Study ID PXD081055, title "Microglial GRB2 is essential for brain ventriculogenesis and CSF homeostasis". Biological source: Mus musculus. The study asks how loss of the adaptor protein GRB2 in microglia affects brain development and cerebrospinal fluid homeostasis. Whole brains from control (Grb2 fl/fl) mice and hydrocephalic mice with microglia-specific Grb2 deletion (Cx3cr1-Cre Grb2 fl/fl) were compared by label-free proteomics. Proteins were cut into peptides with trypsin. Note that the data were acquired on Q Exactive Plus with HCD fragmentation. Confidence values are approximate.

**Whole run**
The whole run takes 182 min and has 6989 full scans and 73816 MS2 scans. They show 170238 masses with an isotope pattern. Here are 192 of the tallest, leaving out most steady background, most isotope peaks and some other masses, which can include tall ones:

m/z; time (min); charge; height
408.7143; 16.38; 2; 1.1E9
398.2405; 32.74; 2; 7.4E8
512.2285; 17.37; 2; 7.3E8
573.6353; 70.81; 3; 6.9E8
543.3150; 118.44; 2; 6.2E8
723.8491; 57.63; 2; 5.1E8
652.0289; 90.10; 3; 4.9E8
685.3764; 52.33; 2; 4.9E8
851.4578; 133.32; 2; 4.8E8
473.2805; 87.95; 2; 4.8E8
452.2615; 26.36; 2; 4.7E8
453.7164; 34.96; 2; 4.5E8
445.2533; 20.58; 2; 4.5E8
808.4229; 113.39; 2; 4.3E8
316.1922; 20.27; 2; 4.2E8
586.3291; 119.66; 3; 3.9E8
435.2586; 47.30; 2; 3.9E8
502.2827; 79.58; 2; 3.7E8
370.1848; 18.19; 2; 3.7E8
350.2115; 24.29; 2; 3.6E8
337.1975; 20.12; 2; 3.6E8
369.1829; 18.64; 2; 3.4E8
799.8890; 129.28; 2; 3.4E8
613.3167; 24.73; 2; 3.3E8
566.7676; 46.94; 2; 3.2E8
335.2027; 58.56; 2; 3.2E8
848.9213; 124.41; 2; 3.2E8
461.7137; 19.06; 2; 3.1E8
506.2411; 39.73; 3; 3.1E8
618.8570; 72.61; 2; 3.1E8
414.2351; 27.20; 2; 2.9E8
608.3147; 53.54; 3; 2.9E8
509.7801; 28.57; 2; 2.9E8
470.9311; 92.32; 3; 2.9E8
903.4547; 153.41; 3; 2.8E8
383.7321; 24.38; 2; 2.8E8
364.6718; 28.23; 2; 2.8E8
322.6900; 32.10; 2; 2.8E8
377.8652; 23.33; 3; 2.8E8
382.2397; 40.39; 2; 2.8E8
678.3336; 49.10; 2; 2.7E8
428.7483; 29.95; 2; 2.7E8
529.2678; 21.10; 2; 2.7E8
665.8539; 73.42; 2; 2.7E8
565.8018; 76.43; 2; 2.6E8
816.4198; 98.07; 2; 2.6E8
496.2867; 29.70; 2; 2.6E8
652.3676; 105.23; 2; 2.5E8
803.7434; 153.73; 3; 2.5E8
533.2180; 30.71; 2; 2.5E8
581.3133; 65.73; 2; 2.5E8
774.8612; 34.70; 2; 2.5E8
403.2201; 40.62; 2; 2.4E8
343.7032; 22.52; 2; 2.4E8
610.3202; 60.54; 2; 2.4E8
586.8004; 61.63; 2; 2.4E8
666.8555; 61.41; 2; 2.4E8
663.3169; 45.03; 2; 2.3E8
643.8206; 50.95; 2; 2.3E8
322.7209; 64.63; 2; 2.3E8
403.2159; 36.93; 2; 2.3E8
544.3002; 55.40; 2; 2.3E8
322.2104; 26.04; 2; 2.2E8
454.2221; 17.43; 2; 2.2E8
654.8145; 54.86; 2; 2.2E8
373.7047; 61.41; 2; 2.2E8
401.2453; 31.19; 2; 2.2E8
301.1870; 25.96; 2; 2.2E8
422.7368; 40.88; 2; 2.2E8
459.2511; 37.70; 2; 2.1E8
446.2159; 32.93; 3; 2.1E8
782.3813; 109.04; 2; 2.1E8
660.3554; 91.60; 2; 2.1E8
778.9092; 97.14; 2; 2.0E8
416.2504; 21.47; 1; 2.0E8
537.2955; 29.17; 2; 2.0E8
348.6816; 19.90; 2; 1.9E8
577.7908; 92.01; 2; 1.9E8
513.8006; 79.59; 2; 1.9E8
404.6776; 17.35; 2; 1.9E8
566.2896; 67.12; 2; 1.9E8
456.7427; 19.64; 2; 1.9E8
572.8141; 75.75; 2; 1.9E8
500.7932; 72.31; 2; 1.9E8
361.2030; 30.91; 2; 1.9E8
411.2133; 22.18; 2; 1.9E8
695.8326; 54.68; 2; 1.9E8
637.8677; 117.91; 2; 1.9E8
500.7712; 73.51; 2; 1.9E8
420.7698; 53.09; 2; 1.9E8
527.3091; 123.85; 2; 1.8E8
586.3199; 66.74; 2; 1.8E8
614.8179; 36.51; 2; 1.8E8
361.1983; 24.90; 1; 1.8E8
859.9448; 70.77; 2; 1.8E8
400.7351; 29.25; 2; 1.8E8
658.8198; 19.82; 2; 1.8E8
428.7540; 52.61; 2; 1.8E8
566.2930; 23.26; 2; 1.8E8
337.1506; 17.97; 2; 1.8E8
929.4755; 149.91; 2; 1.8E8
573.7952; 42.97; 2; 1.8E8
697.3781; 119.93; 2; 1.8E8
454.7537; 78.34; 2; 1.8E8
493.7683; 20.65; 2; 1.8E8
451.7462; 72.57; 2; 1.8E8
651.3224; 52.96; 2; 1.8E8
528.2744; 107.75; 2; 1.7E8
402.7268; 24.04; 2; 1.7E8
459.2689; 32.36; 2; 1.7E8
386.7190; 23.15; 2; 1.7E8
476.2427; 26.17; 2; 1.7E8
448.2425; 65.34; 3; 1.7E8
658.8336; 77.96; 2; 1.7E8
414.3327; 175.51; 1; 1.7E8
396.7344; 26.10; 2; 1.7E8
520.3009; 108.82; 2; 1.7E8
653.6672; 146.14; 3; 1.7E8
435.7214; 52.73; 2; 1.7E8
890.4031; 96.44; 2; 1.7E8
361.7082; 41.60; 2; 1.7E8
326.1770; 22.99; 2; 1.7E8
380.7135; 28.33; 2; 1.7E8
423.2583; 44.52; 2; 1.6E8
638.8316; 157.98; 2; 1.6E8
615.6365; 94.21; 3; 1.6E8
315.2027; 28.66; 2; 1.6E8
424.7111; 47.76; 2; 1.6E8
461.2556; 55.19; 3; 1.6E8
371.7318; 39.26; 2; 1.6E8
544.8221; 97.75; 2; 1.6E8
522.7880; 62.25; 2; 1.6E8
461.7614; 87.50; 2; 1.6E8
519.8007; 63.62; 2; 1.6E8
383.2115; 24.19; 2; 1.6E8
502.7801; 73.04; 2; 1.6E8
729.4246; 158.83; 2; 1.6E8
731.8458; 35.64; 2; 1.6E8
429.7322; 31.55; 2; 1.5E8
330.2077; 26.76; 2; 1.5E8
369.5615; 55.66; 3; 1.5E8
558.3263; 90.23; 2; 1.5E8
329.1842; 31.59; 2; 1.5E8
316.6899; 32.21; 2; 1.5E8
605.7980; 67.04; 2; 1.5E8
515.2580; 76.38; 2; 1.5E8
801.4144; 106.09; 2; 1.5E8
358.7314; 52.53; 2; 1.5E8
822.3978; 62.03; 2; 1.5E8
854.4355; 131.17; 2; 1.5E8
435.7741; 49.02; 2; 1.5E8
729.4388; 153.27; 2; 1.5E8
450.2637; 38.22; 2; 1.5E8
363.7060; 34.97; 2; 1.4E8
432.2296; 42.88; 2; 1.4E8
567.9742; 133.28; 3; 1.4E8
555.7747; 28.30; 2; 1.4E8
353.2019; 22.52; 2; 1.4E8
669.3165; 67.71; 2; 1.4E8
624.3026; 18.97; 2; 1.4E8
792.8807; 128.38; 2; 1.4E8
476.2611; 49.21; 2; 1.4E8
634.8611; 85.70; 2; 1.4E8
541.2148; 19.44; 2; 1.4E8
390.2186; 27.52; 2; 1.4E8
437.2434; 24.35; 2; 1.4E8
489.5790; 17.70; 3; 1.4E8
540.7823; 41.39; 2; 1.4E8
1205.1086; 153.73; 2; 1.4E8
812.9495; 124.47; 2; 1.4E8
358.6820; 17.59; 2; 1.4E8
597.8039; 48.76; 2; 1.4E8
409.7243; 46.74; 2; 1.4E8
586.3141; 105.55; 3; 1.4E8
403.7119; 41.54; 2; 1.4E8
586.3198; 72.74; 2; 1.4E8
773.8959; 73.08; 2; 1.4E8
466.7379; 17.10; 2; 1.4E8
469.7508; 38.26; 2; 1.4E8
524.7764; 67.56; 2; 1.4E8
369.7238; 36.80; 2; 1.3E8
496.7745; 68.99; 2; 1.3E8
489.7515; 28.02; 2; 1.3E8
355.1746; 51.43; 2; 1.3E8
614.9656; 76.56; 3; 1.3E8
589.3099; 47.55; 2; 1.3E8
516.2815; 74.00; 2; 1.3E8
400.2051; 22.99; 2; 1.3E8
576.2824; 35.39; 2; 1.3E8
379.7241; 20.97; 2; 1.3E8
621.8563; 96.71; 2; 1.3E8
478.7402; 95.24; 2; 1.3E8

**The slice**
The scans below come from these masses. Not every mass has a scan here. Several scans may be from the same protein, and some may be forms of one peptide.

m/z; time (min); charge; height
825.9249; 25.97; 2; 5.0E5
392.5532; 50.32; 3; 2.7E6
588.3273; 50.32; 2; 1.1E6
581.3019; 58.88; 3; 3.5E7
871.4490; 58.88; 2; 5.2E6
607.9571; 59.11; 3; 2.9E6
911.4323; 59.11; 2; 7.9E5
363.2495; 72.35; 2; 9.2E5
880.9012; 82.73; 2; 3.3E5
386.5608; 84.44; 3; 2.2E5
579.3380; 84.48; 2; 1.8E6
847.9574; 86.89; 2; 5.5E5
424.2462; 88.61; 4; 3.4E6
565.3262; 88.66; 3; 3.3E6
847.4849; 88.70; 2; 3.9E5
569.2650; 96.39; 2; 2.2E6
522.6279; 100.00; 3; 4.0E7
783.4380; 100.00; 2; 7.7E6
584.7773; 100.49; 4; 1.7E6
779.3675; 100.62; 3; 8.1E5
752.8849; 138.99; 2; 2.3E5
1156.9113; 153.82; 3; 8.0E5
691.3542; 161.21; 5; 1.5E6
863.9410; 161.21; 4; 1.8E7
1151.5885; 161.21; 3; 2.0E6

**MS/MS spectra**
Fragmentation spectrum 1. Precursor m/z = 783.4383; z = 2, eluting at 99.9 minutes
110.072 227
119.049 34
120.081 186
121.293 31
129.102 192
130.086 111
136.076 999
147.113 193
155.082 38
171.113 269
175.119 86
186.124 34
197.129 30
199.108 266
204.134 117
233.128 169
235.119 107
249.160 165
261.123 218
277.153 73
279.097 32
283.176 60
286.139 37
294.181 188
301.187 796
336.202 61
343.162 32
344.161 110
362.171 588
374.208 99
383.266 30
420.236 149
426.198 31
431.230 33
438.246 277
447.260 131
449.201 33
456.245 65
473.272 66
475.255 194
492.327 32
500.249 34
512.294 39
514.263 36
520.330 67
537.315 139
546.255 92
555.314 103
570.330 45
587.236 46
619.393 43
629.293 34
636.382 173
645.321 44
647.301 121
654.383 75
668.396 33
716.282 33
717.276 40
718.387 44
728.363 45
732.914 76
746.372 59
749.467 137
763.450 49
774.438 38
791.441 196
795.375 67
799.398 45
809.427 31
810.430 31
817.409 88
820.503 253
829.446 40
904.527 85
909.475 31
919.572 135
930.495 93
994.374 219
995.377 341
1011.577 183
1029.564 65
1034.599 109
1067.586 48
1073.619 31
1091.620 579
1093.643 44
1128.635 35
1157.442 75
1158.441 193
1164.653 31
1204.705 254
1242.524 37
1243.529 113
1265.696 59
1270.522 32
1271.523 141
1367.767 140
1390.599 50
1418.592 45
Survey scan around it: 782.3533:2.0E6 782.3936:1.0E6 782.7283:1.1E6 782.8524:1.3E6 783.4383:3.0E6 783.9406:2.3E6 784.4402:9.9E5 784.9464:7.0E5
Fragment annotation:
  147.113 y_1
  204.134 y_2
  301.187 y_3
  438.246 y_4
  537.315 y_5
  636.382 y_6
  749.467 y_7
  820.503 y_8
  919.572 y_9
  1034.599 y_10
  1091.620 y_11
  1204.705 y_12
  1367.767 y_13
  732.914 y_14++
  199.108 b_2
  362.171 b_3
  475.255 b_4
  647.301 b_6
  746.372 b_7
  817.409 b_8
  930.495 b_9
  1029.564 b_10
  1128.635 b_11
  1265.696 b_12
  129.102 y_1-H2O
  130.086 y_1-NH3
  186.124 y_2-H2O
  283.176 y_3-H2O
  420.236 y_4-H2O
  1073.619 y_11-H2O
  344.161 b_3-H2O
  514.263 b_5-H2O
  629.293 b_6-H2O
  728.363 b_7-H2O
  799.398 b_8-H2O
  171.113 a_2
  447.260 a_4
  774.438 p-H2O++
  155.082 int PG
  233.128 int PY-CO
  235.119 int HP
  249.160 int YL-CO
  261.123 int PY
  277.153 int YL
  286.139 int LGD
  336.202 int VVH
  343.162 int GDVA
  374.208 int PYL
  383.266 int VAIV
  431.230 int PYLG
  449.201 int YLGD
  546.255 int PYLGD
  645.321 int PYLGDV
  110.072 immonium H
  136.076 immonium Y
Best match: TPYLGDVAIVVHPGK
How sure: secure, 99%
Protein: Dihydropyrimidinase-related protein 5 (Dpysl5, Q9EQF6)

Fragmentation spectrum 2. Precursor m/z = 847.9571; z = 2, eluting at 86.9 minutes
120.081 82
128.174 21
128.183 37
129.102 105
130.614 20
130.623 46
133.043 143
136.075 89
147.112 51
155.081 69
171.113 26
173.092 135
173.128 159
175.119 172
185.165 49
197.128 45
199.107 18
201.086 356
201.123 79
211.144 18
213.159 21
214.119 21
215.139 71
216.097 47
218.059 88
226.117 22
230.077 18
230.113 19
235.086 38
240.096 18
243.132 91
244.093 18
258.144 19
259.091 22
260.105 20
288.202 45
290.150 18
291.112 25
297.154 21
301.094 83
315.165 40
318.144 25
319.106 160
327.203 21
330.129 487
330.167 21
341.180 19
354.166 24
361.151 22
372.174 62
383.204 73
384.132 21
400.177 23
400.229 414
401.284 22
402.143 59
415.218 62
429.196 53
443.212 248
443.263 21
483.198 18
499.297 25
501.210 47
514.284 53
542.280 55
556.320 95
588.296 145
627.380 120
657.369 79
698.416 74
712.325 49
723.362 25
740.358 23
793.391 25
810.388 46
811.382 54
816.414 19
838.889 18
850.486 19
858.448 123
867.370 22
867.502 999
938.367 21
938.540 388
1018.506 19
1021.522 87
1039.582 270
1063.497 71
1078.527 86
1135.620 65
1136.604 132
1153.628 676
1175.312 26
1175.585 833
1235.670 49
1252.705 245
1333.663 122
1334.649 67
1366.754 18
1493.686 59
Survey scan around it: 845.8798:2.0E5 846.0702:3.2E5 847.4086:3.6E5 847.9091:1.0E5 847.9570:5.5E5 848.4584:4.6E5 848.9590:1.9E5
Fragment annotation:
  175.119 y_1
  400.229 y_3
  499.297 y_4
  556.320 y_5
  657.369 y_6
  867.502 y_8
  938.540 y_9
  1039.582 y_10
  1153.628 y_11
  1252.705 y_12
  201.086 b_2
  330.129 b_3
  443.212 b_4
  542.280 b_5
  383.204 y_3-NH3
  1135.620 y_11-H2O
  1136.604 y_11-NH3
  1235.670 y_12-NH3
  811.382 b_8-NH3
  1021.522 b_10-NH3
  173.092 a_2
  415.218 a_4
  514.284 a_5
  185.165 int LV-CO
  197.128 int VP
  211.144 int PL
  213.159 int LV
  214.119 int VN
  215.139 int LT
  216.097 int NT
  226.117 int PQ
  243.132 int EL
  258.144 int TGV
  259.091 int EE
  297.154 int VNT-H2O
  315.165 int VNT
  327.203 int LVN
  354.166 int EEL-H2O
  372.174 int EEL
Best match: AEELVNTAPLTGVPQR
How sure: secure, 99%
Protein: Transmembrane protein 132A (Tmem132a, Q922P8)
Likely co-fragmented peptide: TVC(+57.02)GTPGYC(+57.02)APEILR [z=2] - b_2 201.123, y_2 288.202, b_3 361.151, y_3 401.284, y_5 627.380, y_6 698.416, y_7 858.448, y_9 1078.527, y_10 1175.585, y_13 1493.686

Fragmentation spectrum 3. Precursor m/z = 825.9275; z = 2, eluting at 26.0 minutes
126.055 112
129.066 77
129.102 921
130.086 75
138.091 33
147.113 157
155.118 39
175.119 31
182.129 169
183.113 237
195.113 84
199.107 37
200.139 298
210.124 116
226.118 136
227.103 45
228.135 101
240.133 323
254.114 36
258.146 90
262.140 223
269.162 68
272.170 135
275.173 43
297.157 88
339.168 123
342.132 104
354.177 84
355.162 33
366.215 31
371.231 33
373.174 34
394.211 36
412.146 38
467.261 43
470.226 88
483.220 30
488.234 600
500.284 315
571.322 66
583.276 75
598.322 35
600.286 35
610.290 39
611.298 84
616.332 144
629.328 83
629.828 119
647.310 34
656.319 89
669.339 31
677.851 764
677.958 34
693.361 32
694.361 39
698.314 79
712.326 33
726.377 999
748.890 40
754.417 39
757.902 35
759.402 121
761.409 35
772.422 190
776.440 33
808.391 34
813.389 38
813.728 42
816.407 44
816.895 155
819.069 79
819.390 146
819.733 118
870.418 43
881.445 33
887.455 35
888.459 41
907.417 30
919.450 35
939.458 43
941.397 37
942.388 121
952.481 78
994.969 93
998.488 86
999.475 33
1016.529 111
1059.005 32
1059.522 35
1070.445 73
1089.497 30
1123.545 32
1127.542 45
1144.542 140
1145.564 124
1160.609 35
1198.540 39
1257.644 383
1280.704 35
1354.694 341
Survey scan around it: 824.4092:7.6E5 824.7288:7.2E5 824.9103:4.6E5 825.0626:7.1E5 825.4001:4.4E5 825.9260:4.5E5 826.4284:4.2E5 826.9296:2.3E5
Fragment annotation:
  147.113 y_1
  275.173 y_2
  500.284 y_4
  571.322 y_5
  759.402 y_7
  1016.529 y_10
  1160.609 y_12
  1257.644 y_13
  629.328 y_13++
  1354.694 y_14
  677.851 y_14++
  726.377 y_15++
  129.066 b_2
  297.157 b_4
  394.211 b_5
  129.102 y_1-H2O
  130.086 y_1-NH3
  258.146 y_2-NH3
  669.339 y_14-NH3++
  269.162 a_4
  366.215 a_5
  226.118 int GAP
  339.168 int PPSG
  354.177 int PQQ
  629.828 y_13++ 13C
Best match: AGAPPPSGSAVSTAPQQK
How sure: secure, 99%
Protein: SRSF protein kinase 2 (Srpk2, O54781)

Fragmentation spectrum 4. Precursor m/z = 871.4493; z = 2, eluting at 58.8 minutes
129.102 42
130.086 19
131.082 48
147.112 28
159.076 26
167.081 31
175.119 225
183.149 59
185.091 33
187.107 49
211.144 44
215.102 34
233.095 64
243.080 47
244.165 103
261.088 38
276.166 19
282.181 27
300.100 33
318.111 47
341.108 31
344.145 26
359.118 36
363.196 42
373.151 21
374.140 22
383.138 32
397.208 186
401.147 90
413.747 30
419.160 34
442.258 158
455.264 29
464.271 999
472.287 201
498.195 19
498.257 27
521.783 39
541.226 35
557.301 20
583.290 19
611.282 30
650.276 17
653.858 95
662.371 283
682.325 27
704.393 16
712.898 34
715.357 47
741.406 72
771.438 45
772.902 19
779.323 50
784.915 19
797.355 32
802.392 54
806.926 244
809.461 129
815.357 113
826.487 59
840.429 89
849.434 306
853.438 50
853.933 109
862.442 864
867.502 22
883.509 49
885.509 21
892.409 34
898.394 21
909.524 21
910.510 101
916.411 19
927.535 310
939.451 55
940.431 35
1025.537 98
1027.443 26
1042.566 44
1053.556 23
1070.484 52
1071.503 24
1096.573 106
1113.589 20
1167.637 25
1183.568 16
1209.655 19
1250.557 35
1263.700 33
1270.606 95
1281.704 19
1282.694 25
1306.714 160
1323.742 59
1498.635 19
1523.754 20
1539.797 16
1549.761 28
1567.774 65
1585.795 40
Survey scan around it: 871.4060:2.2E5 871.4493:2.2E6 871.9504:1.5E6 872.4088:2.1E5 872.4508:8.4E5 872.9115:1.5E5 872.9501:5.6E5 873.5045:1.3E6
Fragment annotation:
  175.119 y_1
  276.166 y_2
  472.287 y_4
  826.487 y_7
  927.535 y_8
  464.271 y_8++
  1042.566 y_9
  521.783 y_9++
  1113.589 y_10
  557.301 y_10++
  1323.742 y_12
  662.371 y_12++
  712.898 y_13++
  741.406 y_14++
  806.926 y_15++
  261.088 b_2
  318.111 b_3
  419.160 b_4
  815.357 b_8
  916.411 b_9
  1270.606 b_12
  1567.774 b_15
  455.264 y_4-NH3
  809.461 y_7-NH3
  909.524 y_8-H2O
  910.510 y_8-NH3
  1025.537 y_9-NH3
  1096.573 y_10-NH3
  1209.655 y_11-NH3
  1306.714 y_12-NH3
  653.858 y_12-NH3++
  243.080 b_2-H2O
  300.100 b_3-H2O
  401.147 b_4-H2O
  611.282 b_6-H2O
  682.325 b_7-H2O
  797.355 b_8-H2O
  898.394 b_9-H2O
  1549.761 b_15-H2O
  233.095 a_2
  862.442 p-H2O++
  131.082 int GT-CO
  159.076 int GT
  183.149 int PL-CO
  211.144 int PL
  282.181 int PLA
  397.208 int PLAD
  498.257 int PLADT
Best match: EMGTPLADTPTRPVTR
How sure: secure, 99%
Protein: Dihydropyrimidinase-related protein 5 (Dpysl5, Q9EQF6)
Likely co-fragmented peptide: DVEM(+15.99)GNSVIEENEMK [z=2] - y_1 147.112, b_2 215.102, b_3 344.145, y_5 650.276, y_6 779.323, y_7 892.409

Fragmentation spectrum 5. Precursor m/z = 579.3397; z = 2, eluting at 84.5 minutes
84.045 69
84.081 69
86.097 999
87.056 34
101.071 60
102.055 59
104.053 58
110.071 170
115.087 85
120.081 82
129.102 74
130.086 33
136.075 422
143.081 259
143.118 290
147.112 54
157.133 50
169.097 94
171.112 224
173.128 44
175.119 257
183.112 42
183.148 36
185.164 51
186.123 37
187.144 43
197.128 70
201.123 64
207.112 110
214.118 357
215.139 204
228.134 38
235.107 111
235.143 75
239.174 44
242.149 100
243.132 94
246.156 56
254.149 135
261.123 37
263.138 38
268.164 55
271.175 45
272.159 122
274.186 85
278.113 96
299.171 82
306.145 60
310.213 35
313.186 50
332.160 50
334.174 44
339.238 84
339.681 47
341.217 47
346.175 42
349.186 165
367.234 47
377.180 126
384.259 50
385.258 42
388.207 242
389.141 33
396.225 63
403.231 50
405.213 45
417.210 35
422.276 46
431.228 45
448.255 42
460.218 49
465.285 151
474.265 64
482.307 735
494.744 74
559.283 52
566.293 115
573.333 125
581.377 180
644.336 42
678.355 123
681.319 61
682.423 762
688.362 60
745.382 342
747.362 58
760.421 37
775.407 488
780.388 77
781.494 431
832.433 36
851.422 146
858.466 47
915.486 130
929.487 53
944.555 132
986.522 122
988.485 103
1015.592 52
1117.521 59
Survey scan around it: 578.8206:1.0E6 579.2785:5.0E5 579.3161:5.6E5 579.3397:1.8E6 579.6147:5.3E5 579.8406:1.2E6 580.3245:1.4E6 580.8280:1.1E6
Fragment annotation:
  175.119 y_1
  385.258 y_3
  482.307 y_4
  581.377 y_5
  682.423 y_6
  781.494 y_7
  944.555 y_8
  1015.592 y_9
  143.081 b_2
  214.118 b_3
  377.180 b_4
  271.175 y_2-NH3
  465.285 y_4-NH3
  559.283 b_6-H2O
  115.087 a_2
  186.123 a_3
  349.186 a_4
  173.128 int VT-CO
  183.112 int VT-H2O
  197.128 int VP
  201.123 int VT
  207.112 int AY-CO
  235.107 int AY
  235.143 int YV-CO
  263.138 int YV
  306.145 int AAY
  334.174 int AYV
  405.213 int AAYV
  86.097 immonium L/I
  136.075 immonium Y
Best match: AAAYVTVPPLR
How sure: secure, 99%
Protein: Dihydropyrimidinase-related protein 5 (Dpysl5, Q9EQF6)

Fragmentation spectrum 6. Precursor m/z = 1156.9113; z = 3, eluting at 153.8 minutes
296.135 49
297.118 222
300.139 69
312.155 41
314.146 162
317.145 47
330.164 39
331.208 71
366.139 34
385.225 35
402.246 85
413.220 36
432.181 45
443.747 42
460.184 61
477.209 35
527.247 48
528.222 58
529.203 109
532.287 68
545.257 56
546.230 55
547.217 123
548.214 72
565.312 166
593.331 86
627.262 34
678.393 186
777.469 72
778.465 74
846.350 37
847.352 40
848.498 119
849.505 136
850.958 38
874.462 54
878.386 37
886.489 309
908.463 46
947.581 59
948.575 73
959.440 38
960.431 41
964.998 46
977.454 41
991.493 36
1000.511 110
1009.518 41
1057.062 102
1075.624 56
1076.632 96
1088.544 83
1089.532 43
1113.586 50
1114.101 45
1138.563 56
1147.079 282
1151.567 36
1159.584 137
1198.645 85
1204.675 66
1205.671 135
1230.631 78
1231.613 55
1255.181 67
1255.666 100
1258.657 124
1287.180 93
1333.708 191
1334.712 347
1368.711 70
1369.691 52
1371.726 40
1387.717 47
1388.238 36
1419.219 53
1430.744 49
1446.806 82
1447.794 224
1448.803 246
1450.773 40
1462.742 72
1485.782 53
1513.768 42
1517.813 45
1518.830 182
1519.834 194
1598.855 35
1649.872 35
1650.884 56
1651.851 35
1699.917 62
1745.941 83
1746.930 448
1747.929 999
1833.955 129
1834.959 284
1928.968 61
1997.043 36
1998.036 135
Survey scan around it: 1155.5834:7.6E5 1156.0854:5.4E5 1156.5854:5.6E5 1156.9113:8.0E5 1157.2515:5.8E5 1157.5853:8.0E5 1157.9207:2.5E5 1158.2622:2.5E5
Fragment annotation:
  593.331 y_5
  886.489 y_7
  443.747 y_7++
  1088.544 y_9
  1159.584 y_10
  1258.657 y_11
  1371.726 y_12
  1485.782 y_13
  1598.855 y_14
  1699.917 y_15
  1928.968 y_17
  964.998 y_17++
  1000.511 y_18++
  1057.062 y_19++
  1113.586 y_20++
  1230.631 y_22++
  1287.180 y_23++
  1368.711 y_24++
  1419.219 y_25++
  1462.742 y_26++
  330.164 b_3
  545.257 b_5
  991.493 y_18-H2O++
  1255.181 y_23-CH4SO++
  1430.744 y_26-CH4SO++
  312.155 b_3-H2O
  527.247 b_5-H2O
  528.222 b_5-NH3
  878.386 b_8-H2O
  317.145 int TNT
Best match: LDTNTSTYLM(+15.99)SLLANDTLNIVASDHRPFTTK
How sure: secure, 99%
Protein: Dihydropyrimidinase-related protein 5 (Dpysl5, Q9EQF6)

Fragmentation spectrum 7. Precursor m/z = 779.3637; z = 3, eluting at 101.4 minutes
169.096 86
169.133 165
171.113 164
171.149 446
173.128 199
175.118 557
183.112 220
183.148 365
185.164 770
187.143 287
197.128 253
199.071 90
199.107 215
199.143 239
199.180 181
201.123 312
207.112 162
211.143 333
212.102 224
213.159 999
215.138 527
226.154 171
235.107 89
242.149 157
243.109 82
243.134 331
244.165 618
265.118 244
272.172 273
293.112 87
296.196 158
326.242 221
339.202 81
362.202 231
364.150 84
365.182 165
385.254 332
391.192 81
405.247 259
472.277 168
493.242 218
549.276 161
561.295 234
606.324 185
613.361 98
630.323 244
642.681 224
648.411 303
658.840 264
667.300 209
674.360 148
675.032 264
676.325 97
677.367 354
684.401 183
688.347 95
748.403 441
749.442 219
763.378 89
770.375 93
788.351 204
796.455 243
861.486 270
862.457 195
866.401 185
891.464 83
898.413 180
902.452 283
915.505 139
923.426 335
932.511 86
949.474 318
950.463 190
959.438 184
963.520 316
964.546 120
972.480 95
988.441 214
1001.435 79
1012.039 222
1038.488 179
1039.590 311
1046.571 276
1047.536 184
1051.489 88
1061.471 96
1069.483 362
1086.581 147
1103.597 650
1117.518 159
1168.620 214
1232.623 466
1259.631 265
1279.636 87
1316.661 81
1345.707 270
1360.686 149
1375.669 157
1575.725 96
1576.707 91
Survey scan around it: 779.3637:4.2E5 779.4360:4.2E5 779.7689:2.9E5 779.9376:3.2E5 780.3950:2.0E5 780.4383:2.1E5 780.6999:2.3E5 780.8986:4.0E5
Fragment annotation:
  175.118 y_1
  385.254 y_3
  1575.725 y_14
  788.351 y_14++
  866.401 y_16++
  923.426 y_17++
  1069.483 y_19++
  199.143 b_2
  362.202 b_3
  171.149 a_2
Best match: VVYENGVFM(+15.99)CAEGTGKFCPLR
How sure: outside chance, 35%
Protein: Dihydropyrimidinase-related protein 5 (Dpysl5, Q9EQF6), if the peptide is right

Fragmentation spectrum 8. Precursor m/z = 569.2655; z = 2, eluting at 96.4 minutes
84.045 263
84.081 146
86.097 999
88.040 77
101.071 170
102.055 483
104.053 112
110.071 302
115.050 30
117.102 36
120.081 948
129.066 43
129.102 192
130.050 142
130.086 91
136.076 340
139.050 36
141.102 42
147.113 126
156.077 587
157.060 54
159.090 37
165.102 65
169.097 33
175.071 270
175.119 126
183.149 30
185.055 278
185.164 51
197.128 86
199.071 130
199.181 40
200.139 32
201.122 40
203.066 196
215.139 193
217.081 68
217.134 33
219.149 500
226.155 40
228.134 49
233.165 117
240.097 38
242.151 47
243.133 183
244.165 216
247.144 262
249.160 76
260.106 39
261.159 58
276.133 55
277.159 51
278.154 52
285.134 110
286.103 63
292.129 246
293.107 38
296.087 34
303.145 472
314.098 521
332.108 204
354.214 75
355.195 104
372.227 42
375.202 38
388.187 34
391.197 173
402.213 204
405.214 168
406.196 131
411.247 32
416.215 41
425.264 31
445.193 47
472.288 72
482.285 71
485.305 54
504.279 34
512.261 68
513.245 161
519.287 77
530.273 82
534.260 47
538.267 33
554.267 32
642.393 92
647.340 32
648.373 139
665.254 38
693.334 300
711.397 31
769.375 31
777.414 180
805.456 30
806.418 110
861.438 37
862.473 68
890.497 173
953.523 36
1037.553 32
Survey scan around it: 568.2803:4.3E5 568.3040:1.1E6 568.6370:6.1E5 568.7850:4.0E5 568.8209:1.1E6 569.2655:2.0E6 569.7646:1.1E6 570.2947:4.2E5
Fragment annotation:
  156.077 y_1
  303.145 y_2
  402.213 y_3
  530.273 y_4
  693.334 y_5
  806.418 y_6
  203.066 b_2
  332.108 b_3
  445.193 b_4
  285.134 y_2-H2O
  512.261 y_4-H2O
  513.245 y_4-NH3
  185.055 b_2-H2O
  314.098 b_3-H2O
  88.040 a_1
  175.071 a_2
  199.071 int SE-H2O
  200.139 int QV-CO
  215.139 int EL-CO
  217.081 int SE
  219.149 int VF-CO
  228.134 int QV
  243.133 int EL
  247.144 int VF
  292.129 int YQ
  375.202 int QVF
  388.187 int ELY-H2O
  391.197 int YQV
  405.214 int LYQ
  406.196 int ELY
  504.279 int LYQV
  538.267 int YQVF
  84.045 immonium E-H2O
  86.097 immonium L/I
  101.071 immonium Q
  102.055 immonium E
  110.071 immonium H
  120.081 immonium F
  136.076 immonium Y
Best match: DSELYQVFH
How sure: secure, 99%
Protein: Dihydropyrimidinase-related protein 5 (Dpysl5, Q9EQF6)

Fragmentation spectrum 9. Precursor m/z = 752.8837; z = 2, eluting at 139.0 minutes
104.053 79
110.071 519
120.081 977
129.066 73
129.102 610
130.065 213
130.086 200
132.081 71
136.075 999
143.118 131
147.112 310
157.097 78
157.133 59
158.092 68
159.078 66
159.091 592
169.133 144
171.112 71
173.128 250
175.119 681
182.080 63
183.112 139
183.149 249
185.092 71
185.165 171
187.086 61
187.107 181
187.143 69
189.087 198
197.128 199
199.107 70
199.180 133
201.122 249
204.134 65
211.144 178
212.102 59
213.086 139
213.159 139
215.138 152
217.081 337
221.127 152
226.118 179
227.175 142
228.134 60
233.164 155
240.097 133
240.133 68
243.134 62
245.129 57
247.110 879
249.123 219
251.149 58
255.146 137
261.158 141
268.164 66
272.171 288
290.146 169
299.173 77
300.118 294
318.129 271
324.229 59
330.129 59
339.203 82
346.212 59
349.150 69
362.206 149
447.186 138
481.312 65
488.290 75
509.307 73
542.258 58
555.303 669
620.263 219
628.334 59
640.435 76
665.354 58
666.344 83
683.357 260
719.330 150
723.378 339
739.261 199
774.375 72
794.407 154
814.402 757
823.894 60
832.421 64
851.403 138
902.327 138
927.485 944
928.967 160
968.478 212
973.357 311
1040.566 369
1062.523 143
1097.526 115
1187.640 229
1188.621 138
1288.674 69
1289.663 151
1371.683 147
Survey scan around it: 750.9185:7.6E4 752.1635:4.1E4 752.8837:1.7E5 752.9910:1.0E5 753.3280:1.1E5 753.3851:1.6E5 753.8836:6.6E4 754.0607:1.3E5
Fragment annotation:
  175.119 y_1
  272.171 y_2
  555.303 y_4
  683.357 y_5
  814.402 y_6
  927.485 y_7
  1040.566 y_8
  1187.640 y_9
  1288.674 y_10
  217.081 b_2
  318.129 b_3
  158.092 y_1-NH3
  255.146 y_2-NH3
  300.118 b_3-H2O
  447.186 b_4-H2O
  189.087 a_2
  362.206 int TFL
  104.053 immonium M
  120.081 immonium F
  159.091 immonium W
Best match: SETFLLMQPWPR
How sure: secure, 99%
Protein: Transmembrane protein 132A (Tmem132a, Q922P8)

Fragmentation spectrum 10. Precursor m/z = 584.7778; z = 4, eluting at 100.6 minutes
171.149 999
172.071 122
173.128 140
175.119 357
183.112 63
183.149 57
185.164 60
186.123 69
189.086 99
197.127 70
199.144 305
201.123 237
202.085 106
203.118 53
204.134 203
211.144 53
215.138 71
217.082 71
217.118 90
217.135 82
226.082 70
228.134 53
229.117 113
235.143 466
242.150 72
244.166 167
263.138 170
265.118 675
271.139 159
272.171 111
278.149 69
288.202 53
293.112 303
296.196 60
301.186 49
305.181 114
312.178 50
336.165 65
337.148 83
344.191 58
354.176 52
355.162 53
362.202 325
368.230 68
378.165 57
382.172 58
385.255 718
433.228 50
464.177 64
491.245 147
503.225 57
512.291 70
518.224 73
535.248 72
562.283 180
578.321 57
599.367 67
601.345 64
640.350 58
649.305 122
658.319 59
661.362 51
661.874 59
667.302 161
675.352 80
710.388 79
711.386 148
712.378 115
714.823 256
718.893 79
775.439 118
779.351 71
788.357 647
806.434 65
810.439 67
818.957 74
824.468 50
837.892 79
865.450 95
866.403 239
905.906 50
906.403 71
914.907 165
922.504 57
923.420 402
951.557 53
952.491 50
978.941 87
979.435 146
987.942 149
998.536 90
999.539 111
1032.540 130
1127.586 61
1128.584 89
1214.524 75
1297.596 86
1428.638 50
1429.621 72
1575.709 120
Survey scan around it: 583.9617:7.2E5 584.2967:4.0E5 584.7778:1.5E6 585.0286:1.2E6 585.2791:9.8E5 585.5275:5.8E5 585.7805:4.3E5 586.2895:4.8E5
Fragment annotation:
  175.119 y_1
  288.202 y_2
  385.255 y_3
  1428.638 y_13
  714.823 y_13++
  1575.709 y_14
  788.357 y_14++
  837.892 y_15++
  866.403 y_16++
  923.420 y_17++
  987.942 y_18++
  199.144 b_2
  362.202 b_3
  491.245 b_4
  368.230 y_3-NH3
  779.351 y_14-H2O++
  914.907 y_17-NH3++
  978.941 y_18-H2O++
  979.435 y_18-NH3++
  171.149 a_2
  172.071 int NG
  183.149 int PL-CO
  186.123 int GK
  211.144 int PL
  235.143 int VY-CO
  263.138 int VY
  265.118 int YE-CO
  271.139 int NGV
  293.112 int YE
  344.191 int GTGK
  464.177 int YENG
Best match: VVYENGVFM(+15.99)CAEGTGKFCPLR
How sure: secure, 99%
Protein: Dihydropyrimidinase-related protein 5 (Dpysl5, Q9EQF6)

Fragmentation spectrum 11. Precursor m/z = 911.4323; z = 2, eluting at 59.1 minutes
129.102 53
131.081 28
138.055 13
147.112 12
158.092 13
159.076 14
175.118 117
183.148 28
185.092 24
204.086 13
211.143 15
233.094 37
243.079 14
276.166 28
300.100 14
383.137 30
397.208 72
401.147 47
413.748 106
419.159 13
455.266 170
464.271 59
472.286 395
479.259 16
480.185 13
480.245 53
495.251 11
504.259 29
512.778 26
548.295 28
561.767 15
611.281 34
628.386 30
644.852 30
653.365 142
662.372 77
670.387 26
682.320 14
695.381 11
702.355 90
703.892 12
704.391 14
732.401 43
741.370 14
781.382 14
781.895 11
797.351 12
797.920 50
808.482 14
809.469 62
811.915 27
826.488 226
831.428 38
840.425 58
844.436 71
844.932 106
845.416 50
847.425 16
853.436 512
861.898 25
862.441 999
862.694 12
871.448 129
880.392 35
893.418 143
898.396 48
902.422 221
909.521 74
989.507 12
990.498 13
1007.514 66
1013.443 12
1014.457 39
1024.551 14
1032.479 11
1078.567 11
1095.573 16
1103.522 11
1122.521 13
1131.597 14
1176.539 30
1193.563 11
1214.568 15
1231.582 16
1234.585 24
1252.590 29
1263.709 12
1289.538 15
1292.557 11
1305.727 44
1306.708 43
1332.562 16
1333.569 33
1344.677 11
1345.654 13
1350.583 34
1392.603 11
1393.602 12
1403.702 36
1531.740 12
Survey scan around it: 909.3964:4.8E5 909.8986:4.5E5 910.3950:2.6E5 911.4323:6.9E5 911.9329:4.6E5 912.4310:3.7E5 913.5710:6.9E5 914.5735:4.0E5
Against scan 4, this peptide measures about 79.97 Da heavier. The peaks in common include scan 4's b_4, y_1, y_2, y_4 and y_7. Moved by the same mass, divided by the ion's charge: that scan's b_12 to 1350.583, y_8++ to 504.259, y_9 to 1122.521, y_9++ to 561.767, y_10 to 1193.563.
Fragment annotation:
  175.118 y_1
  276.166 y_2
  472.286 y_4
  628.386 y_5
  826.488 y_7
  504.259 y_8++
  1122.521 y_9
  561.767 y_9++
  1193.563 y_10
  1403.702 y_12
  702.355 y_12++
  781.382 y_14++
  419.159 b_4
  1350.583 b_12
  158.092 y_1-NH3
  808.482 y_7-H2O
  909.521 y_8-H3PO4
  495.251 y_8-H2O++
  1024.551 y_9-H3PO4
  512.778 y_9-H3PO4++
  1176.539 y_10-NH3
  548.295 y_10-H3PO4++
  1305.727 y_12-H3PO4
  653.365 y_12-H3PO4++
  703.892 y_13-H3PO4++
  732.401 y_14-H3PO4++
  797.920 y_15-H3PO4++
  243.079 b_2-H2O
  300.100 b_3-H2O
  401.147 b_4-H2O
  611.281 b_6-H2O
  682.320 b_7-H2O
  797.351 b_8-H2O
  898.396 b_9-H3PO4
  1252.590 b_12-H3PO4
  1332.562 b_12-H2O
  233.094 a_2
  862.441 p-H3PO4++
  902.422 p-H2O++
  131.081 int GT-CO
  159.076 int GT
  183.148 int PL-CO
  211.143 int PL
  397.208 int PLAD
  704.391 y_13-H3PO4++ 13C
Best match: EMGTPLADT(+79.97)PTRPVTR
How sure: secure, 99%
Protein: Dihydropyrimidinase-related protein 5 (Dpysl5, Q9EQF6)

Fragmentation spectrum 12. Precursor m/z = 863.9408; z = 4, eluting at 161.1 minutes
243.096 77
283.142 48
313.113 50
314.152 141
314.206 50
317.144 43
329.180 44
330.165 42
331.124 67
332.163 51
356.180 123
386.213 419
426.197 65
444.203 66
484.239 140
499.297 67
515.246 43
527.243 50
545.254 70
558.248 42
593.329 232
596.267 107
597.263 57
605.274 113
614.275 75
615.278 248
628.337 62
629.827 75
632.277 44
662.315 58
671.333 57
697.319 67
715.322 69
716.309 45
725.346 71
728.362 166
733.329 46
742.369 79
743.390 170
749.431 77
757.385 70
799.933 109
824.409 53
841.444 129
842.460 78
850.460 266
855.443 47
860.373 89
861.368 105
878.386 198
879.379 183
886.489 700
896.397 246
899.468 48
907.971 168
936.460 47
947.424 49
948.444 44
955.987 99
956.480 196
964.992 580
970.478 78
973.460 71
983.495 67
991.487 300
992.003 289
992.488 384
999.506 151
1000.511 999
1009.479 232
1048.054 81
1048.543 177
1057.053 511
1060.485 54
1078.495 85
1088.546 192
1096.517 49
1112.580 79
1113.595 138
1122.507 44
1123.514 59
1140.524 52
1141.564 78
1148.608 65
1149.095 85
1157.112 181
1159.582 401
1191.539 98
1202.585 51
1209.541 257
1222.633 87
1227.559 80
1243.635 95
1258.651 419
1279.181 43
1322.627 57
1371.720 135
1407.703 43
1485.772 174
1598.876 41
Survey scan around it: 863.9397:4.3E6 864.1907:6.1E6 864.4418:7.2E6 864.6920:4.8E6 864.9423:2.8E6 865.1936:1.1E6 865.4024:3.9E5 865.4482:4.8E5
Against scan 6, the neutral mass is about 15.98 Da lighter. The peaks in common include scan 6's y_11, y_12, y_13, y_14, y_17++, y_18++, y_19++ and y_20++. Shifted by that mass, divided by the ion's charge: that scan's y_22++ to 1222.633, y_23++ to 1279.181.
Fragment annotation:
  593.329 y_5
  749.431 y_6
  886.489 y_7
  1088.546 y_9
  1159.582 y_10
  1258.651 y_11
  629.827 y_11++
  1371.720 y_12
  1485.772 y_13
  743.390 y_13++
  1598.876 y_14
  799.933 y_14++
  850.460 y_15++
  907.971 y_16++
  964.992 y_17++
  1000.511 y_18++
  1057.053 y_19++
  1113.595 y_20++
  1157.112 y_21++
  1222.633 y_22++
  1279.181 y_23++
  330.165 b_3
  444.203 b_4
  545.254 b_5
  733.329 b_7
  896.397 b_8
  1009.479 b_9
  1140.524 b_10
  1227.559 b_11
  983.495 y_8-H2O
  1141.564 y_10-H2O
  841.444 y_15-H2O++
  899.468 y_16-NH3++
  955.987 y_17-H2O++
  956.480 y_17-NH3++
  992.003 y_18-NH3++
  1048.054 y_19-H2O++
  1048.543 y_19-NH3++
  1148.608 y_21-NH3++
  426.197 b_4-H2O
  527.243 b_5-H2O
  614.275 b_6-H2O
  715.322 b_7-H2O
  716.309 b_7-NH3
  878.386 b_8-H2O
  879.379 b_8-NH3
  1122.507 b_10-H2O
  1209.541 b_11-H2O
  1322.627 b_12-H2O
  313.113 int DTN-H2O
  314.152 int LMS-H2O
  314.206 int SLL
  317.144 int TNT
  329.180 int TLN
  331.124 int DTN
  332.163 int LMS
  1123.514 b_10-H2O 13C
Best match: LDTNTSTYLMSLLANDTLNIVASDHRPFTTK
How sure: secure, 99%
Protein: Dihydropyrimidinase-related protein 5 (Dpysl5, Q9EQF6)

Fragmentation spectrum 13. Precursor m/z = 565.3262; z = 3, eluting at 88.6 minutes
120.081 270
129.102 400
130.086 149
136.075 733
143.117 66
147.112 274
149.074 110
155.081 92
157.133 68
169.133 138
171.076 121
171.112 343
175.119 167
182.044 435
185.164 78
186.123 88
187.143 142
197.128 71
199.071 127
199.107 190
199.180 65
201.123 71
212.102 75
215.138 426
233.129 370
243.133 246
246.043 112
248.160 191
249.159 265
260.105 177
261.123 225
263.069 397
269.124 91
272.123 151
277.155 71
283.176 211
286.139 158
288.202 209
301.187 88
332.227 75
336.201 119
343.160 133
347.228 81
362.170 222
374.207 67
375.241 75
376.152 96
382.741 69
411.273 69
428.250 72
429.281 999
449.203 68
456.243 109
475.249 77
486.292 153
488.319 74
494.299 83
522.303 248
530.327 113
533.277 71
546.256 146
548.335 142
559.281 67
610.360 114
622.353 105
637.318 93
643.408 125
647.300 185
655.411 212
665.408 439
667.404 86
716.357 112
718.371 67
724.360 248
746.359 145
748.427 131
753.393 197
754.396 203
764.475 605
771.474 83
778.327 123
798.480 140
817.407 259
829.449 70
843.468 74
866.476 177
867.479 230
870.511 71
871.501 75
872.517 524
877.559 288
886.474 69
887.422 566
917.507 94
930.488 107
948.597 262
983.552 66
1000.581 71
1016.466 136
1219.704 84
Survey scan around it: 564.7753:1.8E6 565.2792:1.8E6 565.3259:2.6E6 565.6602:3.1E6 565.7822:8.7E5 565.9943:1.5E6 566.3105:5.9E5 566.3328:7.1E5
Relative to scan 1, this peptide measures about 128.09 Da heavier. Recurring here: scan 1's b_2, b_3, b_4, b_6, b_8, b_9 and y_1. Moved by the same mass: that scan's y_2 to 332.227 (y_3 here), y_3 to 429.281 (y_4 here), y_5 to 665.408 (y_6 here), y_6 to 764.475 (y_7 here), y_7 to 877.559 (y_8 here).
Fragment annotation:
  147.112 y_1
  332.227 y_3
  429.281 y_4
  665.408 y_6
  764.475 y_7
  382.741 y_7++
  877.559 y_8
  948.597 y_9
  1219.704 y_12
  610.360 y_12++
  748.427 y_14++
  199.107 b_2
  362.170 b_3
  475.249 b_4
  647.300 b_6
  817.407 b_8
  930.488 b_9
  129.102 y_1-H2O
  130.086 y_1-NH3
  411.273 y_4-H2O
  171.112 a_2
  272.123 int GDV
  283.176 int PGK
  286.139 int LGD
  336.201 int VVH
  343.160 int GDVA
  374.207 int PYL
  449.203 int YLGD
  546.256 int PYLGD
  136.075 immonium Y
Best match: TPYLGDVAIVVHPGKK
How sure: secure, 99%
Protein: Dihydropyrimidinase-related protein 5 (Dpysl5, Q9EQF6)
Likely co-fragmented peptide: DM(+15.99)LMQFVTK [z=2] - y_2 248.160, b_2 263.069, y_3 347.228, b_3 376.152, y_4 494.299, y_5 622.353, y_6 753.393, y_7 866.476

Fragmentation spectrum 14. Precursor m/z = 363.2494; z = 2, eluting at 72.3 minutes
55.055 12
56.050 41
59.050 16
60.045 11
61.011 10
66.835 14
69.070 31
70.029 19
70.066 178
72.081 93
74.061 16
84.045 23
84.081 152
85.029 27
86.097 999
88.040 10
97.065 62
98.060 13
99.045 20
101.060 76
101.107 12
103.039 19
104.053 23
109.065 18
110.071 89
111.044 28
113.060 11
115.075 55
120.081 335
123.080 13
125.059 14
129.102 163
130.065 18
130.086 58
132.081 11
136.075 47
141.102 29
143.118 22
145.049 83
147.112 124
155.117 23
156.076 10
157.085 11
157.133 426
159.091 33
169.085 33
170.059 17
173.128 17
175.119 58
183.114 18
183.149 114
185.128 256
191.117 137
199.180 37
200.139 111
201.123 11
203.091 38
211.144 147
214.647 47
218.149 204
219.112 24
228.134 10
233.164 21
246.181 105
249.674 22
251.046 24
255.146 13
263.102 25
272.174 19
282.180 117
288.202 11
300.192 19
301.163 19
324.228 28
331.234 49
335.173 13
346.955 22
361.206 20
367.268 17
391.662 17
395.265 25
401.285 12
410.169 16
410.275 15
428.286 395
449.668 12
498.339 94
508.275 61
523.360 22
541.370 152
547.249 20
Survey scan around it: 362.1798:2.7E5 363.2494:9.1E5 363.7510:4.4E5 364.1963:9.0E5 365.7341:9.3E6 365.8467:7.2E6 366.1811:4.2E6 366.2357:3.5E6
Fragment annotation:
  147.112 y_1
  218.149 y_2
  331.234 y_3
  428.286 y_4
  214.647 y_4++
  541.370 y_5
  185.128 b_2
  395.265 b_4
  129.102 y_1-H2O
  130.086 y_1-NH3
  200.139 y_2-H2O
  201.123 y_2-NH3
  410.275 y_4-H2O
  157.133 a_2
  367.268 a_4
  183.149 int IP-CO
  211.144 int IP
  282.180 int PLA
  324.228 int LIP
  70.066 immonium P
  84.081 immonium K-NH3
  86.097 immonium L/I
  101.107 immonium K
Best match: ALIPLAK
How sure: secure, 98%
Protein: Transmembrane protein 132A (Tmem132a, Q922P8)

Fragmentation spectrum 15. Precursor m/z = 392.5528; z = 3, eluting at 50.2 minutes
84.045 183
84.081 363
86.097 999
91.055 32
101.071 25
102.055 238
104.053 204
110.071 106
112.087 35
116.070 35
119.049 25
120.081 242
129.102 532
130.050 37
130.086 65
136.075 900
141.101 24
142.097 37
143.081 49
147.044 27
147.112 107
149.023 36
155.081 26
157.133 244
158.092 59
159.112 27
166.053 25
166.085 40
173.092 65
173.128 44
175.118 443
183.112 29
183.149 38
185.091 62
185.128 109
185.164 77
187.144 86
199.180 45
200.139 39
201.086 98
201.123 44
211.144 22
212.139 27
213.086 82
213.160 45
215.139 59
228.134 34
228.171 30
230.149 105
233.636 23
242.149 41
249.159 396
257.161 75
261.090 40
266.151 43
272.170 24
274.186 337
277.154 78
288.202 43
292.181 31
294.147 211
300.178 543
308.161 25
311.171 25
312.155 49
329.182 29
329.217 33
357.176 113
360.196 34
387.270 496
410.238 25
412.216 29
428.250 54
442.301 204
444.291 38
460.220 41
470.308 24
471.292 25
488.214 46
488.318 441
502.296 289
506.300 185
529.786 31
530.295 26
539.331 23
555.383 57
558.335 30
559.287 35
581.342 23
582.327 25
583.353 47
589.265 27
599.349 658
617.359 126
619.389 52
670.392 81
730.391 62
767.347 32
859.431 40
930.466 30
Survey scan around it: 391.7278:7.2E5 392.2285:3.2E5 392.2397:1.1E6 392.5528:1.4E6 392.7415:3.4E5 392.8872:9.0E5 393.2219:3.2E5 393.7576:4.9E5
Fragment annotation:
  175.118 y_1
  274.186 y_2
  387.270 y_3
  488.318 y_4
  617.359 y_5
  228.171 b_2
  428.250 b_4
  559.287 b_5
  158.092 y_1-NH3
  257.161 y_2-NH3
  470.308 y_4-H2O
  471.292 y_4-NH3
  599.349 y_5-H2O
  300.178 y_5-H2O++
  730.391 y_6-H2O
  859.431 y_7-H2O
  930.466 y_8-H2O
  529.786 y_9-H2O++
  211.144 b_2-NH3
  141.101 b_3-H2O++
  410.238 b_4-H2O
  173.092 int AE-CO
  185.164 int LV-CO
  187.144 int TL-CO
  200.139 int KA
  201.086 int AE
  213.160 int LV
  215.139 int TL
  261.090 int EM
  311.171 int KAE-H2O
  329.182 int KAE
  460.220 int KAEM
  84.045 immonium E-H2O
  84.081 immonium K-NH3
  86.097 immonium L/I
  102.055 immonium E
  104.053 immonium M
  112.087 immonium R-NH3
Best match: VKAEMETLVR
How sure: secure, 99%
Protein: Dihydropyrimidinase-related protein 5 (Dpysl5, Q9EQF6)

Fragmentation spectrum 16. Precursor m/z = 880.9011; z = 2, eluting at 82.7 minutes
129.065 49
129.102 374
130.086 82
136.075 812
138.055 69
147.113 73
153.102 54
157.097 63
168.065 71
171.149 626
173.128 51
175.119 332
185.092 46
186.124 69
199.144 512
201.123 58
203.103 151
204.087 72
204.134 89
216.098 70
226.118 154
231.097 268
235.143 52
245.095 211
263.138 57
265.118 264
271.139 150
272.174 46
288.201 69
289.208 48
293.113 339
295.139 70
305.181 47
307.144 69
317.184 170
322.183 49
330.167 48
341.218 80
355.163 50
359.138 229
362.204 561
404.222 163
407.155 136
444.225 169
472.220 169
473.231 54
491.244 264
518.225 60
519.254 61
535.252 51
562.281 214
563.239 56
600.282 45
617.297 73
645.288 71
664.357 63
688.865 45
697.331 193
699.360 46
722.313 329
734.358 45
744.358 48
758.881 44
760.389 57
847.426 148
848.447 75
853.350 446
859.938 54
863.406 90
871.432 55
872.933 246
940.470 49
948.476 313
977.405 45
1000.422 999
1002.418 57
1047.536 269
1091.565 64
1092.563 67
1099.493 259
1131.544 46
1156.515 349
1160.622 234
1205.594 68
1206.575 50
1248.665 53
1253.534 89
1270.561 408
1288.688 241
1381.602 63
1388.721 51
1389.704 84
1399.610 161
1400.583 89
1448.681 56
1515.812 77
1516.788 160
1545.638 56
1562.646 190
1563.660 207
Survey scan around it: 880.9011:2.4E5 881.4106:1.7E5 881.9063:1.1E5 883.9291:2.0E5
Compared with scan 10, the neutral mass is about 575.29 Da lighter. Recurring here: scan 10's b_2, b_3 and b_4. Moved by the same mass: scan 10's y_13 to 853.350 (y_8 here), y_14 to 1000.422 (y_9 here).
Fragment annotation:
  147.113 y_1
  204.134 y_2
  305.181 y_3
  562.281 y_6
  722.313 y_7
  853.350 y_8
  1000.422 y_9
  1099.493 y_10
  1156.515 y_11
  1562.646 y_14
  199.144 b_2
  362.204 b_3
  491.244 b_4
  1270.561 b_11
  1399.610 b_12
  129.102 y_1-H2O
  130.086 y_1-NH3
  186.124 y_2-H2O
  1545.638 y_14-NH3
  473.231 b_4-H2O
  645.288 b_6-NH3
  744.358 b_7-NH3
  1253.534 b_11-NH3
  1381.602 b_12-H2O
  171.149 a_2
  157.097 int GV
  216.098 int GTG
  235.143 int VY-CO
  263.138 int VY
  265.118 int YE-CO
  271.139 int NGV
  293.113 int YE
  407.155 int YEN
  136.075 immonium Y
  1563.660 y_14 13C
Best match: VVYENGVFMC(+57.02)AEGTGK
How sure: secure, 99%
Protein: Dihydropyrimidinase-related protein 5 (Dpysl5, Q9EQF6)

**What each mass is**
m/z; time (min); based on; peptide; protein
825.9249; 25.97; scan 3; AGAPPPSGSAVSTAPQQK; Srpk2
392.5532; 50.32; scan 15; VKAEMETLVR; Dpysl5
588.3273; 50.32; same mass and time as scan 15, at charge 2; VKAEMETLVR; Dpysl5
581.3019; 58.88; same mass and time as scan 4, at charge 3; EMGTPLADTPTRPVTR; Dpysl5
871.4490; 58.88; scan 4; EMGTPLADTPTRPVTR; Dpysl5
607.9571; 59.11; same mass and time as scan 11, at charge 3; EMGTPLADT(+79.97)PTRPVTR; Dpysl5
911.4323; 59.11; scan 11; EMGTPLADT(+79.97)PTRPVTR; Dpysl5
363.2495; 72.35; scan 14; ALIPLAK; Tmem132a
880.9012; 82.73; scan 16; VVYENGVFMC(+57.02)AEGTGK; Dpysl5
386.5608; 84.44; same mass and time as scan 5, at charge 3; AAAYVTVPPLR; Dpysl5
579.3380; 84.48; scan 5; AAAYVTVPPLR; Dpysl5
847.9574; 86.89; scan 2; AEELVNTAPLTGVPQR; Tmem132a
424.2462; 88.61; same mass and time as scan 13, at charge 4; TPYLGDVAIVVHPGKK; Dpysl5
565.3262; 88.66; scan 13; TPYLGDVAIVVHPGKK; Dpysl5
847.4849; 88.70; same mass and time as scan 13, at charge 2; TPYLGDVAIVVHPGKK; Dpysl5
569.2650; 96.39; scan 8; DSELYQVFH; Dpysl5
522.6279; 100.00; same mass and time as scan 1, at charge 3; TPYLGDVAIVVHPGK; Dpysl5
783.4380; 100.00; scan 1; TPYLGDVAIVVHPGK; Dpysl5
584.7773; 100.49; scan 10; VVYENGVFM(+15.99)CAEGTGKFCPLR; Dpysl5
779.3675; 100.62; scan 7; VVYENGVFM(+15.99)CAEGTGKFCPLR (only a guess); Dpysl5, if the peptide is right
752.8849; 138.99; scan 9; SETFLLMQPWPR; Tmem132a
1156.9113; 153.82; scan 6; LDTNTSTYLM(+15.99)SLLANDTLNIVASDHRPFTTK; Dpysl5
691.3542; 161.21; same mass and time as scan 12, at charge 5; LDTNTSTYLMSLLANDTLNIVASDHRPFTTK; Dpysl5
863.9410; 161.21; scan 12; LDTNTSTYLMSLLANDTLNIVASDHRPFTTK; Dpysl5
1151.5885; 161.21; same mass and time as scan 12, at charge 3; LDTNTSTYLMSLLANDTLNIVASDHRPFTTK; Dpysl5

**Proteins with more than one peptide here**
- Scans 1, 4, 5, 6, 8, 10, 11, 12, 13, 15 and 16: 9 peptides of Dihydropyrimidinase-related protein 5 (Dpysl5, Q9EQF6). These scans cover residues 141-150, 171-179, 291-332, 445-465 and 490-521 of its 564 residues. Scan 7 may belong here too.
- Scans 2, 9 and 14: 3 peptides of Transmembrane protein 132A (Tmem132a, Q922P8). These scans cover residues 74-85 and 394-416 of its 1018 residues.